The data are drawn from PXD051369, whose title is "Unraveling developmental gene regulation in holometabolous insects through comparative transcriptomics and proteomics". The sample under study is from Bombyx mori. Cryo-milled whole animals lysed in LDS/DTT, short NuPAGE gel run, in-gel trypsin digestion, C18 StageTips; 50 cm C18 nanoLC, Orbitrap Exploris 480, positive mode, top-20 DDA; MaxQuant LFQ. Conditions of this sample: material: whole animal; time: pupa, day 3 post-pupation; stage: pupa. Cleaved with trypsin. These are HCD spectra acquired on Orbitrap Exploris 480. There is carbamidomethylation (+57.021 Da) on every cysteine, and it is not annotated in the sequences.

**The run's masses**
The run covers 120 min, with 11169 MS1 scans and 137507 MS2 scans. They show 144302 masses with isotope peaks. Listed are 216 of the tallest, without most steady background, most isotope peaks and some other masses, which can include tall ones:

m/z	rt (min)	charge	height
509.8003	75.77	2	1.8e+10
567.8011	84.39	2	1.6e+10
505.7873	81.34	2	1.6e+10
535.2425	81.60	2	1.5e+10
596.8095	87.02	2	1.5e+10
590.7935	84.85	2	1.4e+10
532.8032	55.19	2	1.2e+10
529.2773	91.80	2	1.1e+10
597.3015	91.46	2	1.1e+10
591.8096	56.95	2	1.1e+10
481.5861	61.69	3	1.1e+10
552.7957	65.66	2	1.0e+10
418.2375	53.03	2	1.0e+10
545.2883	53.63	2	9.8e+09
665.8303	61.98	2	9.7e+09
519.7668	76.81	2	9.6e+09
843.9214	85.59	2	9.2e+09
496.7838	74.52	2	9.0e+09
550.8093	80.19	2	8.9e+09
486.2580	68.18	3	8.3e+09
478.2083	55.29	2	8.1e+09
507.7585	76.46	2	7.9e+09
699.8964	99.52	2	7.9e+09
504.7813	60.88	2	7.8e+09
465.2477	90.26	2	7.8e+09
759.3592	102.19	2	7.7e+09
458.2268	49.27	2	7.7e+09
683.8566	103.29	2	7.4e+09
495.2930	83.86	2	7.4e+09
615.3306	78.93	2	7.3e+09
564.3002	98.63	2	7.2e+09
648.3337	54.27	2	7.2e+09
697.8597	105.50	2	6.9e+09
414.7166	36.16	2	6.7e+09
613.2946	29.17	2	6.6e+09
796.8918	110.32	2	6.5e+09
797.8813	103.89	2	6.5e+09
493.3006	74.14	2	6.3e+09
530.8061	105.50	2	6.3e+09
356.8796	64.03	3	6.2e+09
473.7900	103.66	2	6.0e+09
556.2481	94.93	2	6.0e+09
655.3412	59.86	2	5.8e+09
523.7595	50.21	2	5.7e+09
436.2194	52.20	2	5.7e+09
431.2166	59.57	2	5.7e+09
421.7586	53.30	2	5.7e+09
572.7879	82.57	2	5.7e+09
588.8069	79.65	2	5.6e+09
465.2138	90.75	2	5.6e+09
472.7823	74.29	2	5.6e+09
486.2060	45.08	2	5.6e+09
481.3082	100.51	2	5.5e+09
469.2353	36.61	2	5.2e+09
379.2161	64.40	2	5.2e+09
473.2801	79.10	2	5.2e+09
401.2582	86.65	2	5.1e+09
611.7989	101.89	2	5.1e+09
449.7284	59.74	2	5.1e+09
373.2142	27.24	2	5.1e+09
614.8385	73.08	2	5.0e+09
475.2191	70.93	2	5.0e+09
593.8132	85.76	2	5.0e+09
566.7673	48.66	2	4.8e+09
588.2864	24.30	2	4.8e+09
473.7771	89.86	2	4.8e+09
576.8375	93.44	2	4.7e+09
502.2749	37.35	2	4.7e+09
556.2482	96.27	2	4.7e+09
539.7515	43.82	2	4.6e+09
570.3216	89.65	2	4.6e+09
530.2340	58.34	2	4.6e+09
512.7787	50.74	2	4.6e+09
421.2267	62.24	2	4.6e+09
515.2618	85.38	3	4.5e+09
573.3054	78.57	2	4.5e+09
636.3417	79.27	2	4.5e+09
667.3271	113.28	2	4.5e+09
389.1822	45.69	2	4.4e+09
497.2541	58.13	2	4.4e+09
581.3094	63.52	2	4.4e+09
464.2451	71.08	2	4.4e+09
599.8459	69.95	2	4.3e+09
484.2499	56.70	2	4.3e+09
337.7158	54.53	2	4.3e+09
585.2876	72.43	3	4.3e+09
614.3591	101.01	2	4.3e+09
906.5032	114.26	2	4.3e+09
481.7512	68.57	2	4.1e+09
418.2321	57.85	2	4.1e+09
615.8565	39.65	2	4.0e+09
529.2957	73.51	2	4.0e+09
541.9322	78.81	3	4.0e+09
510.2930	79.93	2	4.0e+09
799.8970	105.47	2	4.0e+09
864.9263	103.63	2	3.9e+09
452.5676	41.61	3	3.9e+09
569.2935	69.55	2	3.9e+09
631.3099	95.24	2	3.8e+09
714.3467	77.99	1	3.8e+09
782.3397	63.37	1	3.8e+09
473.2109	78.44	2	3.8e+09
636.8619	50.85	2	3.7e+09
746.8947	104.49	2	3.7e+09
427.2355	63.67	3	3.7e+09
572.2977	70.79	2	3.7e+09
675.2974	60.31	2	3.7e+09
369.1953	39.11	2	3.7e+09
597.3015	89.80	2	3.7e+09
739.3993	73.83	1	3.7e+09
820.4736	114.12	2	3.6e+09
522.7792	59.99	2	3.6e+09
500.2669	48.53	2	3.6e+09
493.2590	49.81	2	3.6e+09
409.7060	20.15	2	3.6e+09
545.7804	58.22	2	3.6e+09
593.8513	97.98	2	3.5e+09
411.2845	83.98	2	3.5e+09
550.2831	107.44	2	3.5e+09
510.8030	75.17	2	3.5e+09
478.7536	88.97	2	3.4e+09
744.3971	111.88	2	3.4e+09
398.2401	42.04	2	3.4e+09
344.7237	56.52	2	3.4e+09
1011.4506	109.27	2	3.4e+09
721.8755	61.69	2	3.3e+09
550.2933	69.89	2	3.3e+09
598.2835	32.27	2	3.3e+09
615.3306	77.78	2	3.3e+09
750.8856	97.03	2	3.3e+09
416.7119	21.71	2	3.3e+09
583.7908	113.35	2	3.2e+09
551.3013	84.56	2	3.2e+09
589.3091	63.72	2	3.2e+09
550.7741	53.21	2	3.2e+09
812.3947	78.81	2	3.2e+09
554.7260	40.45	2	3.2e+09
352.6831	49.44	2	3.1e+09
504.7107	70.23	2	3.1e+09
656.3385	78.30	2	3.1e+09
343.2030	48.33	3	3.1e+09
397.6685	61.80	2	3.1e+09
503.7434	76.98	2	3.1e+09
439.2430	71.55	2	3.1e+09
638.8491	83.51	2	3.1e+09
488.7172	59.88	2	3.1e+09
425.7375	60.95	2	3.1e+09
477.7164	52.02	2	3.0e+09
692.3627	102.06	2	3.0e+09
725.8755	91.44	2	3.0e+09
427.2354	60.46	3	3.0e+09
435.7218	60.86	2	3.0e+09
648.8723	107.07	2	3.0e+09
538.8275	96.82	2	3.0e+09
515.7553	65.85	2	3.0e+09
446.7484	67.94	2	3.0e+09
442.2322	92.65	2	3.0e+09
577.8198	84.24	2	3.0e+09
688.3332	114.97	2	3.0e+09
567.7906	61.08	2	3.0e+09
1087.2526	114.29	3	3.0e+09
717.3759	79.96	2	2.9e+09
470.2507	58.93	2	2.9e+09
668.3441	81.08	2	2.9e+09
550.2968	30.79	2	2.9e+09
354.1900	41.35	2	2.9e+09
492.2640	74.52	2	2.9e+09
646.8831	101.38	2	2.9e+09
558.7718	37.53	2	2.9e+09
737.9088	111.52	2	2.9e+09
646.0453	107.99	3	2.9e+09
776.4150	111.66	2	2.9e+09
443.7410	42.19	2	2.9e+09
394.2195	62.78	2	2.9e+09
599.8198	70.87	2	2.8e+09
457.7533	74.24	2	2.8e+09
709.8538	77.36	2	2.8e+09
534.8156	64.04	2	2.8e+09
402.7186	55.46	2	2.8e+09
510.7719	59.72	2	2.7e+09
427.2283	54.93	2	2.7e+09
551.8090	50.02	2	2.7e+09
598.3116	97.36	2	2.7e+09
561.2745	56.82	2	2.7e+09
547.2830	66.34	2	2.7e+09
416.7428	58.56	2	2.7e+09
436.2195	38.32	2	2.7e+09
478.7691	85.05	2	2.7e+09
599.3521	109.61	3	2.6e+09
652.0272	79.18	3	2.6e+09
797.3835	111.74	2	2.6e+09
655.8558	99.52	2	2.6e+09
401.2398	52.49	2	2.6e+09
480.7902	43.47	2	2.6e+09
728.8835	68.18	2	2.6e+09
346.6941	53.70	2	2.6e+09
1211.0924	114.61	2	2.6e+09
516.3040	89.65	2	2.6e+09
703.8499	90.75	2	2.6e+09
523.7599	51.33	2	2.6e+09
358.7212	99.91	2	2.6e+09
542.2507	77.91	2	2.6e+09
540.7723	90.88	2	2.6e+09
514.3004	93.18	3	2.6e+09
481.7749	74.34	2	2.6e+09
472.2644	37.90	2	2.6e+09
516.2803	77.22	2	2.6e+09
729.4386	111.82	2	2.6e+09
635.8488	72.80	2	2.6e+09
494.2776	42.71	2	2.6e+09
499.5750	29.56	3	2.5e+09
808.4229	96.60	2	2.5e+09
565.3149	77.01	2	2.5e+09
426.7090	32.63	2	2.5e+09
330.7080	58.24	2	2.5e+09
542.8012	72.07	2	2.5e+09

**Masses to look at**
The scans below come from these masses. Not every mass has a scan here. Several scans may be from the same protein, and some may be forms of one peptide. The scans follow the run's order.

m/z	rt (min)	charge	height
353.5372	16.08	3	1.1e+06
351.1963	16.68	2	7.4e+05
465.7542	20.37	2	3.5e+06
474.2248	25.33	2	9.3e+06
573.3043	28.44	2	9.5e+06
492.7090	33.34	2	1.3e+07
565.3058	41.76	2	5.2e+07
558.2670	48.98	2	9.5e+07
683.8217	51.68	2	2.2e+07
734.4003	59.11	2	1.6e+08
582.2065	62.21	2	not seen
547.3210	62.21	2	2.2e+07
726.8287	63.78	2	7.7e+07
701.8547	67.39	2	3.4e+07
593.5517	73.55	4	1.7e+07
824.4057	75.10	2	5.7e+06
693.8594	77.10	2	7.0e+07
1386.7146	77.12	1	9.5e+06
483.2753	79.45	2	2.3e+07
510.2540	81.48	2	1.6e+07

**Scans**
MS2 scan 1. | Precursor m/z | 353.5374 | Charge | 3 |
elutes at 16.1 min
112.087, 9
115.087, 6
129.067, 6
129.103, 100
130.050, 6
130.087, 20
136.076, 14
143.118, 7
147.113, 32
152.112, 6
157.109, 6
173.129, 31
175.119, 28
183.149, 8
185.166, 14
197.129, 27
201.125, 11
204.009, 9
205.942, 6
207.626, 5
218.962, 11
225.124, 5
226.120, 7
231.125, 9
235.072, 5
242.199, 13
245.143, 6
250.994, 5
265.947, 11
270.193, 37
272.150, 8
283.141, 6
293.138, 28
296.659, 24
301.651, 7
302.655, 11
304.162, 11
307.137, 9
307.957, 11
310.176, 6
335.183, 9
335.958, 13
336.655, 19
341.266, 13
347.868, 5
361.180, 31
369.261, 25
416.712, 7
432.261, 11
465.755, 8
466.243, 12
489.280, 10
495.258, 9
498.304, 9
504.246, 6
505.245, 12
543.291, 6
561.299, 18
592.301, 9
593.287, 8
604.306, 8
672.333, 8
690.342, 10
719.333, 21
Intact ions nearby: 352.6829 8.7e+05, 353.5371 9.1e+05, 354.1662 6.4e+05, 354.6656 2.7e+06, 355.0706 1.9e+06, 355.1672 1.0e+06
Putative peptide: RIVEEERK
Confidence: 0.99
Identified fragments: 112.087: imm. R-NH3; 129.103: y1-H2O; 130.087: y1-NH3; 147.113: y1; 152.112: y2(2+); 207.626: y3-H2O(2+); 242.199: a2; 270.193: b2; 272.150: y4-H2O(2+); 341.266: a3; 369.261: b3; 432.261: y3; 498.304: b4; 543.291: y4-H2O; 561.299: y4; 672.333: y5-H2O; 690.342: y5

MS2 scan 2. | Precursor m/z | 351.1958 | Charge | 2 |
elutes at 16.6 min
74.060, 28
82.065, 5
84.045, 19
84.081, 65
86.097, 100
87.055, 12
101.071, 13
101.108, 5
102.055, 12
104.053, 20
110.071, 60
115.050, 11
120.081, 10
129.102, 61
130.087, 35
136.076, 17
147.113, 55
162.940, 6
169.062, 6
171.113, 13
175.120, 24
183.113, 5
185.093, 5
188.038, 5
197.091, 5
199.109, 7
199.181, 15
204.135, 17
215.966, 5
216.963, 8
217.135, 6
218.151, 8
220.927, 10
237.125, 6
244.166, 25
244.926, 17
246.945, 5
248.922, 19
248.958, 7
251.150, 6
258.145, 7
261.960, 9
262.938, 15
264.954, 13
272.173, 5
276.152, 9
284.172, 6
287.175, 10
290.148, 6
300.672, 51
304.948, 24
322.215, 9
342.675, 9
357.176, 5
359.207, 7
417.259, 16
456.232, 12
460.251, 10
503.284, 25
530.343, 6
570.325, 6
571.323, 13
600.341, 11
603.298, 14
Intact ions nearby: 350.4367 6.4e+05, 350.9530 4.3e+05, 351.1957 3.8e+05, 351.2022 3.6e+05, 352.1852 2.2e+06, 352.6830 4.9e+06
Putative peptide: TPSTAPK
Confidence: 0.90
Identified fragments: 74.060: a1; 84.081: imm. K-NH3; 101.108: imm. K; 129.102: y1-H2O; 130.087: y1-NH3; 147.113: y1; 171.113: a2; 199.109: b2; 244.166: y2; 258.145: a3; 300.672: y6(2+); 357.176: internal PSTA; 503.284: y5; 600.341: y6

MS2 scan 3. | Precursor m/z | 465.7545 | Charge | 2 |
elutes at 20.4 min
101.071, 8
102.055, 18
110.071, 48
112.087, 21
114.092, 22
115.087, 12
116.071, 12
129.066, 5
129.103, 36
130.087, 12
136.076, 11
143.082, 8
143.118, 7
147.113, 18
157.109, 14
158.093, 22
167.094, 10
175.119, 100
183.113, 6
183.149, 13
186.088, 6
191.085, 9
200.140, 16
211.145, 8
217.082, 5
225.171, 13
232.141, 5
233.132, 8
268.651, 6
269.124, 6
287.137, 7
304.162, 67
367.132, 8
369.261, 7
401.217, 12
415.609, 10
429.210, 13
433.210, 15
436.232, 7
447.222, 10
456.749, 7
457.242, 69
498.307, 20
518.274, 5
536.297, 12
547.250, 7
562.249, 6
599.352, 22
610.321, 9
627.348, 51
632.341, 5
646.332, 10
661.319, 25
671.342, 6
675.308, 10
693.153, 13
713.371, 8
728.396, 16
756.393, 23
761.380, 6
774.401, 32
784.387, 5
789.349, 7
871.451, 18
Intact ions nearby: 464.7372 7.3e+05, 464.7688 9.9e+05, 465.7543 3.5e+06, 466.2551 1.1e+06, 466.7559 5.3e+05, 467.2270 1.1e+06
Relative to scan 1, the neutral mass is about 128.10 Da lighter. The peaks in common include scan 1's b3 and b4. Moved by the same mass: that scan's y3 to 304.162 (y2 here), y4 to 433.210 (y3 here), y5 to 562.249 (y4 here).
Putative peptide: RIVEEER
Confidence: 0.99
Identified fragments: 102.055: imm. E; 112.087: imm. R-NH3; 157.109: y1-H2O; 158.093: y1-NH3; 175.119: y1; 287.137: y2-NH3; 304.162: y2; 369.261: b3; 433.210: y3; 456.749: precursor-H2O(2+); 457.242: precursor-NH3(2+); 498.307: b4; 562.249: y4; 599.352: a5; 610.321: b5-NH3; 627.348: b5; 661.319: y5; 728.396: a6; 756.393: b6; 774.401: y6

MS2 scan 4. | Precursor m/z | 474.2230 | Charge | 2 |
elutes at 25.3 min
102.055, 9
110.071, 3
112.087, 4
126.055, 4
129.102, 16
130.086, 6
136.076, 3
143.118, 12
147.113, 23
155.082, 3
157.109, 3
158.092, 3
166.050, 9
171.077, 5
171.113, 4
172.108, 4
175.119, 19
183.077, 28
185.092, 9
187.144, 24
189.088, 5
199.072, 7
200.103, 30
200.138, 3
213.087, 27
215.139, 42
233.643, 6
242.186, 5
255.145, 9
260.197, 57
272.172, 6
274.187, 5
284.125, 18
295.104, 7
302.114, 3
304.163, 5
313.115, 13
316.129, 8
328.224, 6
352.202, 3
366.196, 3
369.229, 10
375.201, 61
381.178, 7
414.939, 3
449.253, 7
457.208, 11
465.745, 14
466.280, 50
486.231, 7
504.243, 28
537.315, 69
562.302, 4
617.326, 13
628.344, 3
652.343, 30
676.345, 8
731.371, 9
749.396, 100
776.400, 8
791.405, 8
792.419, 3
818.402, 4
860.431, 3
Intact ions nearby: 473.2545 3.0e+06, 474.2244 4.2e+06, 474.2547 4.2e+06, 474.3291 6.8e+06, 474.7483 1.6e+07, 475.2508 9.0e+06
Putative peptide: ESNLEAER
Confidence: 0.90
Identified fragments: 102.055: a1; 112.087: imm. R-NH3; 157.109: y1-H2O; 158.092: y1-NH3; 175.119: y1; 189.088: a2; 199.072: b2-H2O; 304.163: y2; 313.115: b3-H2O; 375.201: y3; 486.231: y4-H2O; 504.243: y4; 617.326: y5; 731.371: y6; 818.402: y7
Probably co-isolated: RYIENPR, charge 2, m/z 474.25; its peaks: 272.172: y2; 562.302: b4; 628.344: y5; 676.345: b5; 791.405: y6

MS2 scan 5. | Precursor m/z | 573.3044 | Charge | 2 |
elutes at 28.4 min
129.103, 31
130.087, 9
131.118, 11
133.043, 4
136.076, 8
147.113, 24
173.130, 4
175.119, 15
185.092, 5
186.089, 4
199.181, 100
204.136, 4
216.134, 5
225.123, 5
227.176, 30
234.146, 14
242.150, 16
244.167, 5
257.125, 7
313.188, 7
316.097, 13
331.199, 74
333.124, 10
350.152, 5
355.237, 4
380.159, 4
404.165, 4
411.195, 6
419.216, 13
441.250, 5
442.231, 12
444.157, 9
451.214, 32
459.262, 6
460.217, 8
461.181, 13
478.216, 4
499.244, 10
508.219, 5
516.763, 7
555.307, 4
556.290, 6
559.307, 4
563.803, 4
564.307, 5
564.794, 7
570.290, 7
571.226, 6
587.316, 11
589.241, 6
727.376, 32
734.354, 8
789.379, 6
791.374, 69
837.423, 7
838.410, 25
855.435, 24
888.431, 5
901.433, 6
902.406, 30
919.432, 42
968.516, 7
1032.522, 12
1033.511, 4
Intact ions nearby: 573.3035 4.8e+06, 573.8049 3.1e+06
Putative peptide: ILQGM[+15.9949]QQPSK
Confidence: 0.99
Identified fragments: 129.103: y1-H2O; 130.087: y1-NH3; 147.113: y1; 185.092: internal PS; 186.089: internal QG; 199.181: a2; 216.134: y2-H2O; 227.176: b2; 234.146: y2; 242.150: internal LQ; 257.125: internal QQ; 313.188: y3-H2O; 331.199: y3; 333.124: internal QGM[+15.9949]; 355.237: b3; 404.165: internal M[+15.9949]QQ; 441.250: y4-H2O; 442.231: y4-NH3; 451.214: y8-H2O(2+); 459.262: y4; 460.217: y8(2+); 461.181: internal QGM[+15.9949]Q; 516.763: y9(2+); 564.794: precursor-NH3(2+); 570.290: y5-NH3; 587.316: y5; 727.376: y7-CH4SO; 734.354: y6; 791.374: y7; 855.435: y8-CH4SO; 902.406: y8-NH3; 919.432: y8; 968.516: y9-CH4SO; 1032.522: y9

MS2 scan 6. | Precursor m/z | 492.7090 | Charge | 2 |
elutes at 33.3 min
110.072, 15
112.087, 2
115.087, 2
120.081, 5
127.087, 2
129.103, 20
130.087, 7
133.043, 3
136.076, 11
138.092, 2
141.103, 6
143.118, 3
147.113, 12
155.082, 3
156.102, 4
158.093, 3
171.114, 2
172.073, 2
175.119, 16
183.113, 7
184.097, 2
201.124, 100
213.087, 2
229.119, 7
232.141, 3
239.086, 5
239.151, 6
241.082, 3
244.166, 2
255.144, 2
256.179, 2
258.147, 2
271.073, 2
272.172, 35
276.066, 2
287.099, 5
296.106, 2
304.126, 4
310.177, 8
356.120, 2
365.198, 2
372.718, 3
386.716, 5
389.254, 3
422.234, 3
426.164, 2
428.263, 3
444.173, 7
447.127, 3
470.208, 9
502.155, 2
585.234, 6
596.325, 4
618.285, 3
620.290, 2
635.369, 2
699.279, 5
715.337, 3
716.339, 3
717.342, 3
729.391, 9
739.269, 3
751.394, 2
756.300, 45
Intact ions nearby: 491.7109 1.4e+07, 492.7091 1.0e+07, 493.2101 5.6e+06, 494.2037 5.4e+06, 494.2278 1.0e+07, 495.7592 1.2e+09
Putative peptide: DLGNDCYK
Confidence: 0.99
Identified fragments: 129.103: y1-H2O; 130.087: y1-NH3; 133.043: imm. C(cam); 136.076: imm. Y; 143.118: internal LG-CO; 147.113: y1; 171.114: internal LG; 172.073: internal GN; 201.124: a2; 229.119: b2; 258.147: a3; 276.066: internal DC; 287.099: internal GND; 310.177: y2; 447.127: internal GNDC; 470.208: y3; 585.234: y4; 699.279: y5; 739.269: y6-NH3; 756.300: y6

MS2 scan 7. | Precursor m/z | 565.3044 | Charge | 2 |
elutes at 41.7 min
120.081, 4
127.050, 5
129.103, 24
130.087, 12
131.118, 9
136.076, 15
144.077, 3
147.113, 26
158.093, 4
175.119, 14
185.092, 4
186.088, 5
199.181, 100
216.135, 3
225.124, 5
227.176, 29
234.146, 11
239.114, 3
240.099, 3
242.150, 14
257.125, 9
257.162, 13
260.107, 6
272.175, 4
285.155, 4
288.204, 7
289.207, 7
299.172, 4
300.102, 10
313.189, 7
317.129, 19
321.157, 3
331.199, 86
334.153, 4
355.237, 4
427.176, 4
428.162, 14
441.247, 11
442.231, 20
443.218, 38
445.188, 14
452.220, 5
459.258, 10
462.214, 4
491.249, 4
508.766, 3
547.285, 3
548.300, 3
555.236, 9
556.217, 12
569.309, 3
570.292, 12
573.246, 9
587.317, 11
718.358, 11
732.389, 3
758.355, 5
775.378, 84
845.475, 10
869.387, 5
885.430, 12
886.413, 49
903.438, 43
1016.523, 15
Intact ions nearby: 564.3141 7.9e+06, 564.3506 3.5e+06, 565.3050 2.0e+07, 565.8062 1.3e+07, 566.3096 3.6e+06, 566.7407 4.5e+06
Relative to scan 5, this peptide measures about 16.00 Da lighter. Recurring here: that scan's b2, b3, y1, y2, y3, y4 and y5. Shifted by that mass, divided by the ion's charge: scan 5's y6 to 718.358, y7 to 775.378, y8 to 903.438, y8(2+) to 452.220, y9 to 1016.523.
Putative peptide: ILQGMQQPSK
Confidence: 0.99
Identified fragments: 129.103: y1-H2O; 130.087: y1-NH3; 147.113: y1; 158.093: internal QG-CO; 185.092: internal PS; 186.088: internal QG; 199.181: a2; 216.135: y2-H2O; 227.176: b2; 234.146: y2; 242.150: internal LQ; 257.125: internal QQ; 260.107: internal MQ; 285.155: y5-H2O(2+); 299.172: internal LQG; 313.189: y3-H2O; 317.129: internal QGM; 331.199: y3; 355.237: b3; 441.247: y4-H2O; 442.231: y4-NH3; 443.218: y8-H2O(2+); 445.188: internal QGMQ; 452.220: y8(2+); 459.258: y4; 508.766: y9(2+); 569.309: y5-H2O; 570.292: y5-NH3; 587.317: y5; 718.358: y6; 758.355: y7-NH3; 775.378: y7; 885.430: y8-H2O; 886.413: y8-NH3; 903.438: y8; 1016.523: y9

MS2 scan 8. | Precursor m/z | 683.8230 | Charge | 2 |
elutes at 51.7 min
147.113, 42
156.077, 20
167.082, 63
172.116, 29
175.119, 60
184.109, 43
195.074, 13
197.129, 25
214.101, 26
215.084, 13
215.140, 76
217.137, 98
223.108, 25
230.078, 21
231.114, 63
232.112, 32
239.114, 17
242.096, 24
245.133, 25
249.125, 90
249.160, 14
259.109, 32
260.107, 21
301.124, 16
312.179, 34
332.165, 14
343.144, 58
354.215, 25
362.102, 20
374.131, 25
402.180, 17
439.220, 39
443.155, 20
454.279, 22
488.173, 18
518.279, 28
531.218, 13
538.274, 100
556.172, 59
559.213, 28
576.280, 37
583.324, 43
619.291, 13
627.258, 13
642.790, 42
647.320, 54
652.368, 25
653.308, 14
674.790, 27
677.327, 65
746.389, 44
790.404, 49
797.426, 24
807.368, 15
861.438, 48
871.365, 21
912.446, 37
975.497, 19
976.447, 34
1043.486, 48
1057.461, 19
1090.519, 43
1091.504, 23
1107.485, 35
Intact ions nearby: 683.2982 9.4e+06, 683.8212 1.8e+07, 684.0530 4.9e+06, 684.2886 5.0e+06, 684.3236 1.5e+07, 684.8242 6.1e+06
Putative peptide: EFDNAITHYEK
Confidence: 0.90
Identified fragments: 147.113: y1; 249.125: a2; 259.109: b2-H2O; 374.131: b3-H2O; 402.180: internal THY; 439.220: y3; 488.173: b4-H2O; 531.218: internal THYE; 559.213: b5-H2O; 576.280: y4; 619.291: y10(2+); 677.327: y5; 790.404: y6; 975.497: y8; 1090.519: y9

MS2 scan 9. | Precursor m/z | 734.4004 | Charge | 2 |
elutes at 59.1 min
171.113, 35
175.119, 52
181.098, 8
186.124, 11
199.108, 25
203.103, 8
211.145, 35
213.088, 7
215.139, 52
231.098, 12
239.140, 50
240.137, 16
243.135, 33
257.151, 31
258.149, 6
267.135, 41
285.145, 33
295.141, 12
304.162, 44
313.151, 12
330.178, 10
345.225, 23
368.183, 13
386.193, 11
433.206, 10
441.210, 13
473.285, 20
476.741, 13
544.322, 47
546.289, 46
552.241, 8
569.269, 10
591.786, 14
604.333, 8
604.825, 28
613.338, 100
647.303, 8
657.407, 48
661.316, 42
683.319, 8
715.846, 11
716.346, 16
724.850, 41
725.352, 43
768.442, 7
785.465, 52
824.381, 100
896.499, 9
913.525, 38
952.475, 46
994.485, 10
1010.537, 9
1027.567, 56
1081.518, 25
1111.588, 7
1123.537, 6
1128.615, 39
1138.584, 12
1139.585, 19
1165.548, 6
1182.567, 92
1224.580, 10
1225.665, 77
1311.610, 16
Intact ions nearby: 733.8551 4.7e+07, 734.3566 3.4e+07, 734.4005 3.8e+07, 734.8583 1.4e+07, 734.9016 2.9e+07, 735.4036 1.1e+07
Putative peptide: LEPTNQQLAQGLR
Confidence: 0.99
Identified fragments: 171.113: internal GL; 175.119: y1; 181.098: internal PT-H2O; 199.108: internal PT; 215.139: a2; 243.135: b2; 295.141: internal PTN-H2O; 313.151: internal PTN; 345.225: y3; 441.210: internal PTNQ; 473.285: y4; 544.322: y5; 569.269: internal PTNQQ; 604.333: y11-H2O(2+); 604.825: y11-NH3(2+); 613.338: y11(2+); 657.407: y6; 768.442: y7-NH3; 785.465: y7; 896.499: y8-NH3; 913.525: y8; 1010.537: y9-NH3; 1027.567: y9; 1111.588: y10-NH3; 1128.615: y10; 1225.665: y11

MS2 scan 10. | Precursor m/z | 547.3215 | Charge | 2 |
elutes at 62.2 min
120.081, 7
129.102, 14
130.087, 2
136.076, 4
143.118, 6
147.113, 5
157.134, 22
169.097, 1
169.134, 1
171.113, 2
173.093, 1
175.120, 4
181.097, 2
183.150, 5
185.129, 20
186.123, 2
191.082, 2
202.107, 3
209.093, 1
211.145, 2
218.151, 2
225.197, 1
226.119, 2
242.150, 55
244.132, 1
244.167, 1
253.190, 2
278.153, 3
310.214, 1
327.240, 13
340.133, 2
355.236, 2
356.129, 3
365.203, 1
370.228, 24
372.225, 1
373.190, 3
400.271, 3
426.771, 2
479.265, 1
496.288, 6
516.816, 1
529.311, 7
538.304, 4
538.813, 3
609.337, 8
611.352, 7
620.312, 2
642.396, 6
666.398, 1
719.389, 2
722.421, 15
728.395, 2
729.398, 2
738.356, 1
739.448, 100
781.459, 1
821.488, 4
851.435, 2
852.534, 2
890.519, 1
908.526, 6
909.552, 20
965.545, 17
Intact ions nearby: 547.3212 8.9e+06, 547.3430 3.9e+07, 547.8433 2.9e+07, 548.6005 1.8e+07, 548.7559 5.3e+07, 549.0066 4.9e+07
Putative peptide: KGSVLAYLSR
Confidence: 0.99
Identified fragments: 136.076: imm. Y; 169.097: b2-NH3; 175.120: y1; 186.123: b2; 372.225: b4; 538.304: y4; 538.813: precursor-NH3(2+); 609.337: y5; 722.421: y6; 821.488: y7; 890.519: y8-H2O; 908.526: y8; 965.545: y9

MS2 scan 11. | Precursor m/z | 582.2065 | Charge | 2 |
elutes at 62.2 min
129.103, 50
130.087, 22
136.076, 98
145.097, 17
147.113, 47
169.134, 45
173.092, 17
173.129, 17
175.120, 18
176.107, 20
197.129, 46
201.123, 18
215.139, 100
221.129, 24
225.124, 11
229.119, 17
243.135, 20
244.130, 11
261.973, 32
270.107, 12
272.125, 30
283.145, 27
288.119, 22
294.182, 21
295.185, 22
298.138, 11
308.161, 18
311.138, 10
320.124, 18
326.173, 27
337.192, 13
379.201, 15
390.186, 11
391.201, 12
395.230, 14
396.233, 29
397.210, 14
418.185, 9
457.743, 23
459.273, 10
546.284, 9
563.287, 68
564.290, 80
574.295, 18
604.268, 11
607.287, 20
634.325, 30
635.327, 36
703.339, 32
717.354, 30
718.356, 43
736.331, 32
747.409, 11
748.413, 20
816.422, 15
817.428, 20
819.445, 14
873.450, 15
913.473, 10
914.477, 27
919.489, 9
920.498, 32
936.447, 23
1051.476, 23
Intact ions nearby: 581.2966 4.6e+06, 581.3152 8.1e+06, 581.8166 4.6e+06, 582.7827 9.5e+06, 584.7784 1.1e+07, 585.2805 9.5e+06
Putative peptide: unknown
Several fragments fit a peptide of similar m/z: EITALAPSTMK, charge 2, m/z 581.32; its peaks: 147.113: y1; 243.135: b2; 379.201: y3; 563.287: y5; 634.325: y6; 747.409: y7; 919.489: y9

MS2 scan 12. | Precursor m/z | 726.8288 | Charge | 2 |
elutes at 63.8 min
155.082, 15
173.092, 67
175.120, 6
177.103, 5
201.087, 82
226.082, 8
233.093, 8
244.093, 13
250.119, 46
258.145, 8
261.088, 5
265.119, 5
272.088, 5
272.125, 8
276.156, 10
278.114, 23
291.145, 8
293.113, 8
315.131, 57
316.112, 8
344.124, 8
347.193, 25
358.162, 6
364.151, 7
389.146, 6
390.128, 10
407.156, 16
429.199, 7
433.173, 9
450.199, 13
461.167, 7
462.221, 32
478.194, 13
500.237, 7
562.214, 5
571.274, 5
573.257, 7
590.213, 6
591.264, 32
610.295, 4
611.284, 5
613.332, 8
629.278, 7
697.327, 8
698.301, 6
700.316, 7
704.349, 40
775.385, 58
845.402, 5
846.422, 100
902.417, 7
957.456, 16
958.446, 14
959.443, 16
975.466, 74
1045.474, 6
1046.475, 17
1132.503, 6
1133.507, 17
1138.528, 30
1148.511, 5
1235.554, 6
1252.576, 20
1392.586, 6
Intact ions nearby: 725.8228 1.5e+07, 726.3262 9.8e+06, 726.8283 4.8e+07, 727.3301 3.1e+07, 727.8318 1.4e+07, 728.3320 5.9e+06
Putative peptide: AENYEAALEDAEK
Confidence: 0.99
Identified fragments: 173.092: a2; 201.087: b2; 226.082: internal EN-H2O; 244.093: internal EN; 250.119: internal NY-CO; 258.145: y2-H2O; 265.119: internal YE-CO; 272.125: internal EAA; 276.156: y2; 278.114: internal NY; 293.113: internal YE; 315.131: b3; 347.193: y3; 358.162: internal LED; 364.151: internal YEA; 389.146: internal ENY-H2O; 407.156: internal ENY; 429.199: internal ALED; 450.199: a4; 461.167: b4-NH3; 462.221: y4; 478.194: b4; 573.257: y5-H2O; 590.213: b5-NH3; 591.264: y5; 704.349: y6; 775.385: y7; 846.422: y8; 957.456: y9-H2O; 958.446: y9-NH3; 959.443: y9-NH3 iso1; 975.466: y9; 1138.528: y10; 1235.554: y11-NH3; 1252.576: y11

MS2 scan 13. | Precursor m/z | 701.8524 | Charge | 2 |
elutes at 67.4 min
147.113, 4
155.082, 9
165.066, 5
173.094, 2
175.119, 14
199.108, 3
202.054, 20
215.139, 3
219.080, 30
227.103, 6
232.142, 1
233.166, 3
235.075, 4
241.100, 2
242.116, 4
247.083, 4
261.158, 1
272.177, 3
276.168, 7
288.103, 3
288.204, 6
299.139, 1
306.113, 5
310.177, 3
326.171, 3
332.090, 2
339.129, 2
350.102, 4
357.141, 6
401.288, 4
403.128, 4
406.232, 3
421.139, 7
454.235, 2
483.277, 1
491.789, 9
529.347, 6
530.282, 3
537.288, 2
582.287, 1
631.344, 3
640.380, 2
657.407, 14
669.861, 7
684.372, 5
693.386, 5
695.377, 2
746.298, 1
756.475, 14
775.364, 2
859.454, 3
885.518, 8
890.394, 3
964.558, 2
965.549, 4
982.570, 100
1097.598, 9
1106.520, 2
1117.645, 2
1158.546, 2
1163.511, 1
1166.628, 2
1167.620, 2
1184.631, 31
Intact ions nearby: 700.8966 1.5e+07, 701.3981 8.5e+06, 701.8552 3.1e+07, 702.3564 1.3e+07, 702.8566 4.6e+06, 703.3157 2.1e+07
Putative peptide: AM[+15.9949]SDPEVQQILR
Confidence: 0.99
Identified fragments: 155.082: b2-CH4SO; 175.119: y1; 199.108: internal PE-CO; 219.080: b2; 227.103: internal PE; 235.075: internal M[+15.9949]S; 242.116: b3-CH4SO; 288.103: b3-H2O; 288.204: y2; 306.113: b3; 326.171: internal PEV; 332.090: internal M[+15.9949]SD-H2O; 350.102: internal M[+15.9949]SD; 357.141: b4-CH4SO; 401.288: y3; 403.128: b4-H2O; 421.139: b4; 483.277: y8-NH3(2+); 491.789: y8(2+); 529.347: y4; 582.287: internal PEVQQ; 640.380: y5-NH3; 657.407: y5; 669.861: precursor-CH4SO(2+); 695.377: internal PEVQQI; 746.298: b7; 756.475: y6; 885.518: y7; 964.558: y8-H2O; 965.549: y8-NH3; 982.570: y8; 1097.598: y9; 1166.628: y10-H2O; 1184.631: y10

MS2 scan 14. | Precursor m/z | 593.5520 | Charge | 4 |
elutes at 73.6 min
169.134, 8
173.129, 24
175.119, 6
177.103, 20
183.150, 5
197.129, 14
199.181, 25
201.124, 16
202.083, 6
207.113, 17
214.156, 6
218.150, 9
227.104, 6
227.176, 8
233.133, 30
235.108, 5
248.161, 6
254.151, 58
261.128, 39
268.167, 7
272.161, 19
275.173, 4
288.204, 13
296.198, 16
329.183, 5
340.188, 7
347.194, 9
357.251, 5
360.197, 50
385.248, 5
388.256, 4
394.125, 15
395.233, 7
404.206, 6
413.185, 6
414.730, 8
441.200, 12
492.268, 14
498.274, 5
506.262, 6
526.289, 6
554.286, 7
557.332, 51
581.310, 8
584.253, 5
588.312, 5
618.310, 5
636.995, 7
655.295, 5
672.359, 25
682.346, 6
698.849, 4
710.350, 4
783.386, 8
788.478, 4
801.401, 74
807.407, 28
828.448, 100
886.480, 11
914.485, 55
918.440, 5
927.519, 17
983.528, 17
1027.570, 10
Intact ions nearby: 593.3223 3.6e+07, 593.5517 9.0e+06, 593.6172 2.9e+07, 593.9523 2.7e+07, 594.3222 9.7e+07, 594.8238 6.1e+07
Putative peptide: AYIDPVKAEQEKELGNEYFK
Confidence: 0.60
Close rivals: other (prob. 0.40)
Identified fragments: 207.113: a2; 235.108: b2; 636.995: y16(3+)
Probably co-isolated: ASLIEDPIEAK, charge 2, m/z 593.32; its peaks: 218.150: y2; 272.161: b3; 347.194: y3; 557.332: y5; 672.359: y6; 801.401: y7; 914.485: y8; 1027.570: y9

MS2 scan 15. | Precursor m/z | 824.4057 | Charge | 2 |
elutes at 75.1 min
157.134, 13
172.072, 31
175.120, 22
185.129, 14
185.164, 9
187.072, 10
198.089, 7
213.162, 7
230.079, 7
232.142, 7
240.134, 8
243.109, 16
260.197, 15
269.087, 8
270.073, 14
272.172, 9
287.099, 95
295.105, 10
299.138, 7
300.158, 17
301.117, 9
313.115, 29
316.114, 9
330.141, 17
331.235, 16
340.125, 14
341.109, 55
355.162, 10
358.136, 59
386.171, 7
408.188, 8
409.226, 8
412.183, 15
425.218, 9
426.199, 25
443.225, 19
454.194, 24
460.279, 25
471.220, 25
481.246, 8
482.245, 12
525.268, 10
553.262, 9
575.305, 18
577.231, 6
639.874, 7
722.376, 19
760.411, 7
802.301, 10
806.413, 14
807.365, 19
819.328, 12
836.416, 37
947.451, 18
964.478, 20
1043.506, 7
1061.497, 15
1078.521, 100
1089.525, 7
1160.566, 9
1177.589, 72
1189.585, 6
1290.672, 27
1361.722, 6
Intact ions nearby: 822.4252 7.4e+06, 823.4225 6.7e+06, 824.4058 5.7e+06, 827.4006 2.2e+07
Putative peptide: GNDALVNQNFDEAIK
Confidence: 0.98
Identified fragments: 157.134: internal AL-CO; 172.072: b2; 185.129: internal AL; 185.164: internal LV-CO; 187.072: internal DA; 213.162: internal LV; 230.079: internal ND; 243.109: internal NQ; 260.197: y2; 269.087: b3-H2O; 270.073: b3-NH3; 287.099: b3; 300.158: internal DAL; 301.117: internal NDA; 316.114: internal DEA; 330.141: a4; 331.235: y3; 340.125: b4-H2O; 341.109: b4-NH3; 358.136: b4; 443.225: a5; 454.194: b5-NH3; 460.279: y4; 471.220: b5; 553.262: b6-NH3; 575.305: y5; 722.376: y6; 836.416: y7; 947.451: y8-NH3; 964.478: y8; 1061.497: y9-NH3; 1078.521: y9; 1160.566: y10-NH3; 1177.589: y10; 1290.672: y11; 1361.722: y12

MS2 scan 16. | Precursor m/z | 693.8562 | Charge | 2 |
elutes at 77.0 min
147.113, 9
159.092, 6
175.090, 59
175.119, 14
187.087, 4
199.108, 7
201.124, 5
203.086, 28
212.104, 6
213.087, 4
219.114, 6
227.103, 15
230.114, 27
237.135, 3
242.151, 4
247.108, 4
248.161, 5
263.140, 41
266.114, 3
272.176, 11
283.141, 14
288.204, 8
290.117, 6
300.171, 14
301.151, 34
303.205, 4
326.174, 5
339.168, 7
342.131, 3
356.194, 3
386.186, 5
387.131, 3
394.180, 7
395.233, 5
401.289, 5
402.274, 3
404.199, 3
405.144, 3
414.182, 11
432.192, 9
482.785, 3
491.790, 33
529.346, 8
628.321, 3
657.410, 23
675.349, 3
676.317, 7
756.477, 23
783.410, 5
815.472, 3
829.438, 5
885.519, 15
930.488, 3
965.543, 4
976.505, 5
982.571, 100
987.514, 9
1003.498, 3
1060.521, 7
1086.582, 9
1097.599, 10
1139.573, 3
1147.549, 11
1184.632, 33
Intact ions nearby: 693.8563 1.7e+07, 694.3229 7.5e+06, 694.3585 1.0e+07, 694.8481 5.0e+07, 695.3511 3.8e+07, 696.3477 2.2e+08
Relative to scan 13, this peptide measures about 15.99 Da lighter. Shared peaks include that scan's y4, y5, y6, y7, y8, y8(2+), y9 and y10. Shifted by that mass: that scan's b2 to 203.086, b3 to 290.117, b4 to 405.144.
Putative peptide: AMSDPEVQQILR
Confidence: 0.99
Identified fragments: 175.090: a2; 175.119: y1; 199.108: internal PE-CO; 203.086: b2; 213.087: internal DP; 227.103: internal PE; 242.151: internal QI; 288.204: y2; 290.117: b3; 326.174: internal PEV; 342.131: internal DPE; 356.194: internal VQQ; 387.131: b4-H2O; 401.289: y3; 405.144: b4; 482.785: y8-H2O(2+); 491.790: y8(2+); 529.346: y4; 657.410: y5; 756.477: y6; 885.519: y7; 965.543: y8-NH3; 982.571: y8; 1097.599: y9; 1184.632: y10

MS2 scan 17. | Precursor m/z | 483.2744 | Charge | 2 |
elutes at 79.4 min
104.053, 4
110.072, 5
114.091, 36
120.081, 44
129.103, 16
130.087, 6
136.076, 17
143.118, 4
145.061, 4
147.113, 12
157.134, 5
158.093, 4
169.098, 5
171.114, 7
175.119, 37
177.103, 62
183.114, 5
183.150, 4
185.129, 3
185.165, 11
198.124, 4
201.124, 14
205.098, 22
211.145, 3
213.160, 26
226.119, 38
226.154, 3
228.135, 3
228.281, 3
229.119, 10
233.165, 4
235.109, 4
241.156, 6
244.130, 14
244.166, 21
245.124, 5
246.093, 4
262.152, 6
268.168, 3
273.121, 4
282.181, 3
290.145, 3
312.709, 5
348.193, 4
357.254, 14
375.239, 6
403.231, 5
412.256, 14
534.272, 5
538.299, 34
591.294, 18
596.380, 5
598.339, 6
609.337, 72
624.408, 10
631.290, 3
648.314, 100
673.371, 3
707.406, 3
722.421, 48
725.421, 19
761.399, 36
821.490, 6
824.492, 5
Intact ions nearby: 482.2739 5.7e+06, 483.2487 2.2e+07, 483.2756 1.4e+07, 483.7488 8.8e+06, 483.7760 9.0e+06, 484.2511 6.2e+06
Compared with scan 10, this peptide measures about 128.09 Da lighter. Shared peaks include scan 10's y1, y4, y5, y6 and y7. Shifted by that mass: that scan's b4 to 244.130 (b3 here).
Putative peptide: GSVLAYLSR
Confidence: 0.99
Identified fragments: 136.076: imm. Y; 145.061: b2; 158.093: y1-NH3; 175.119: y1; 226.119: b3-H2O; 244.130: b3; 245.124: y2-NH3; 262.152: y2; 348.193: internal LAY; 375.239: y3; 538.299: y4; 609.337: y5; 722.421: y6; 821.490: y7

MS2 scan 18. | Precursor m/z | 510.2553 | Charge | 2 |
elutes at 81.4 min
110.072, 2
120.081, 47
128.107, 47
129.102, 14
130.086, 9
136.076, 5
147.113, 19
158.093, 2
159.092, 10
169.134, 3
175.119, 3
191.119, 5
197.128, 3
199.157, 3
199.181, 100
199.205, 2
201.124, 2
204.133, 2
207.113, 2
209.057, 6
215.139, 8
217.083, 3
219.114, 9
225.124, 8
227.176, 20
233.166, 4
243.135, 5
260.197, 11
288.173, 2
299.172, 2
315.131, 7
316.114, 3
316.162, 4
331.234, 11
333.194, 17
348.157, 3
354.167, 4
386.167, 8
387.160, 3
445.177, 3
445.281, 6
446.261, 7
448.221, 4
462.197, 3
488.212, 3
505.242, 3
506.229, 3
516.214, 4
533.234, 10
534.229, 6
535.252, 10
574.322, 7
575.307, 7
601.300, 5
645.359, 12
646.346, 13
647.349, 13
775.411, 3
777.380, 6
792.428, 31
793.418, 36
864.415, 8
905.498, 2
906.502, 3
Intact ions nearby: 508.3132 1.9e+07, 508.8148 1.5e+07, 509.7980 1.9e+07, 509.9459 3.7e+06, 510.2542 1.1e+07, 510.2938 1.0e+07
Putative peptide: not identified
Several fragments fit a peptide of similar m/z: LIFAENAIK, charge 2, m/z 509.80; its peaks: 147.113: y1; 227.176: b2; 260.197: y2; 331.234: y3; 445.281: b4; 574.322: b5; 645.359: y6; 792.428: y7

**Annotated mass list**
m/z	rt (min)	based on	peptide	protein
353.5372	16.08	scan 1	RIVEEERK	HOP
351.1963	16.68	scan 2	TPSTAPK	HOP
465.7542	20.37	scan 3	RIVEEER	HOP
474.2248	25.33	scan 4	ESNLEAER	HOP
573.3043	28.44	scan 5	ILQGM[+15.9949]QQPSK	HOP
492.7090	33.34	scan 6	DLGNDCYK	HOP
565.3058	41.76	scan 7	ILQGMQQPSK	HOP
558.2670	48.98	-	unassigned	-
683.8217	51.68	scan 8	EFDNAITHYEK	HOP
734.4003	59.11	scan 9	LEPTNQQLAQGLR	HOP
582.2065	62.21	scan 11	unassigned	-
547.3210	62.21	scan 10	KGSVLAYLSR	HOP
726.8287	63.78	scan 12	AENYEAALEDAEK	HOP
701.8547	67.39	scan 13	AM[+15.9949]SDPEVQQILR	HOP
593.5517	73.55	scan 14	AYIDPVKAEQEKELGNEYFK (uncertain)	HOP, if the peptide is right
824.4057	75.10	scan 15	GNDALVNQNFDEAIK	HOP
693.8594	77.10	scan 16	AMSDPEVQQILR	HOP
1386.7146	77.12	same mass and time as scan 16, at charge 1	AMSDPEVQQILR	HOP
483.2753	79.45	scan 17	GSVLAYLSR	HOP
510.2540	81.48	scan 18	unassigned	-

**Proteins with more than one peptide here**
- Scans 1, 2, 3, 4, 5, 6, 7, 8, 9, 10, 12, 13, 15, 16 and 17: 13 peptides of Stress-induced-phosphoprotein 1 (HOP, Q5CCL7). These scans cover residues 11-25, 51-63, 78-87, 101-113, 121-128, 200-206, 231-238, 241-251, 346-353, 438-447 and 487-498 of its 541 residues. Scan 14 may belong here too.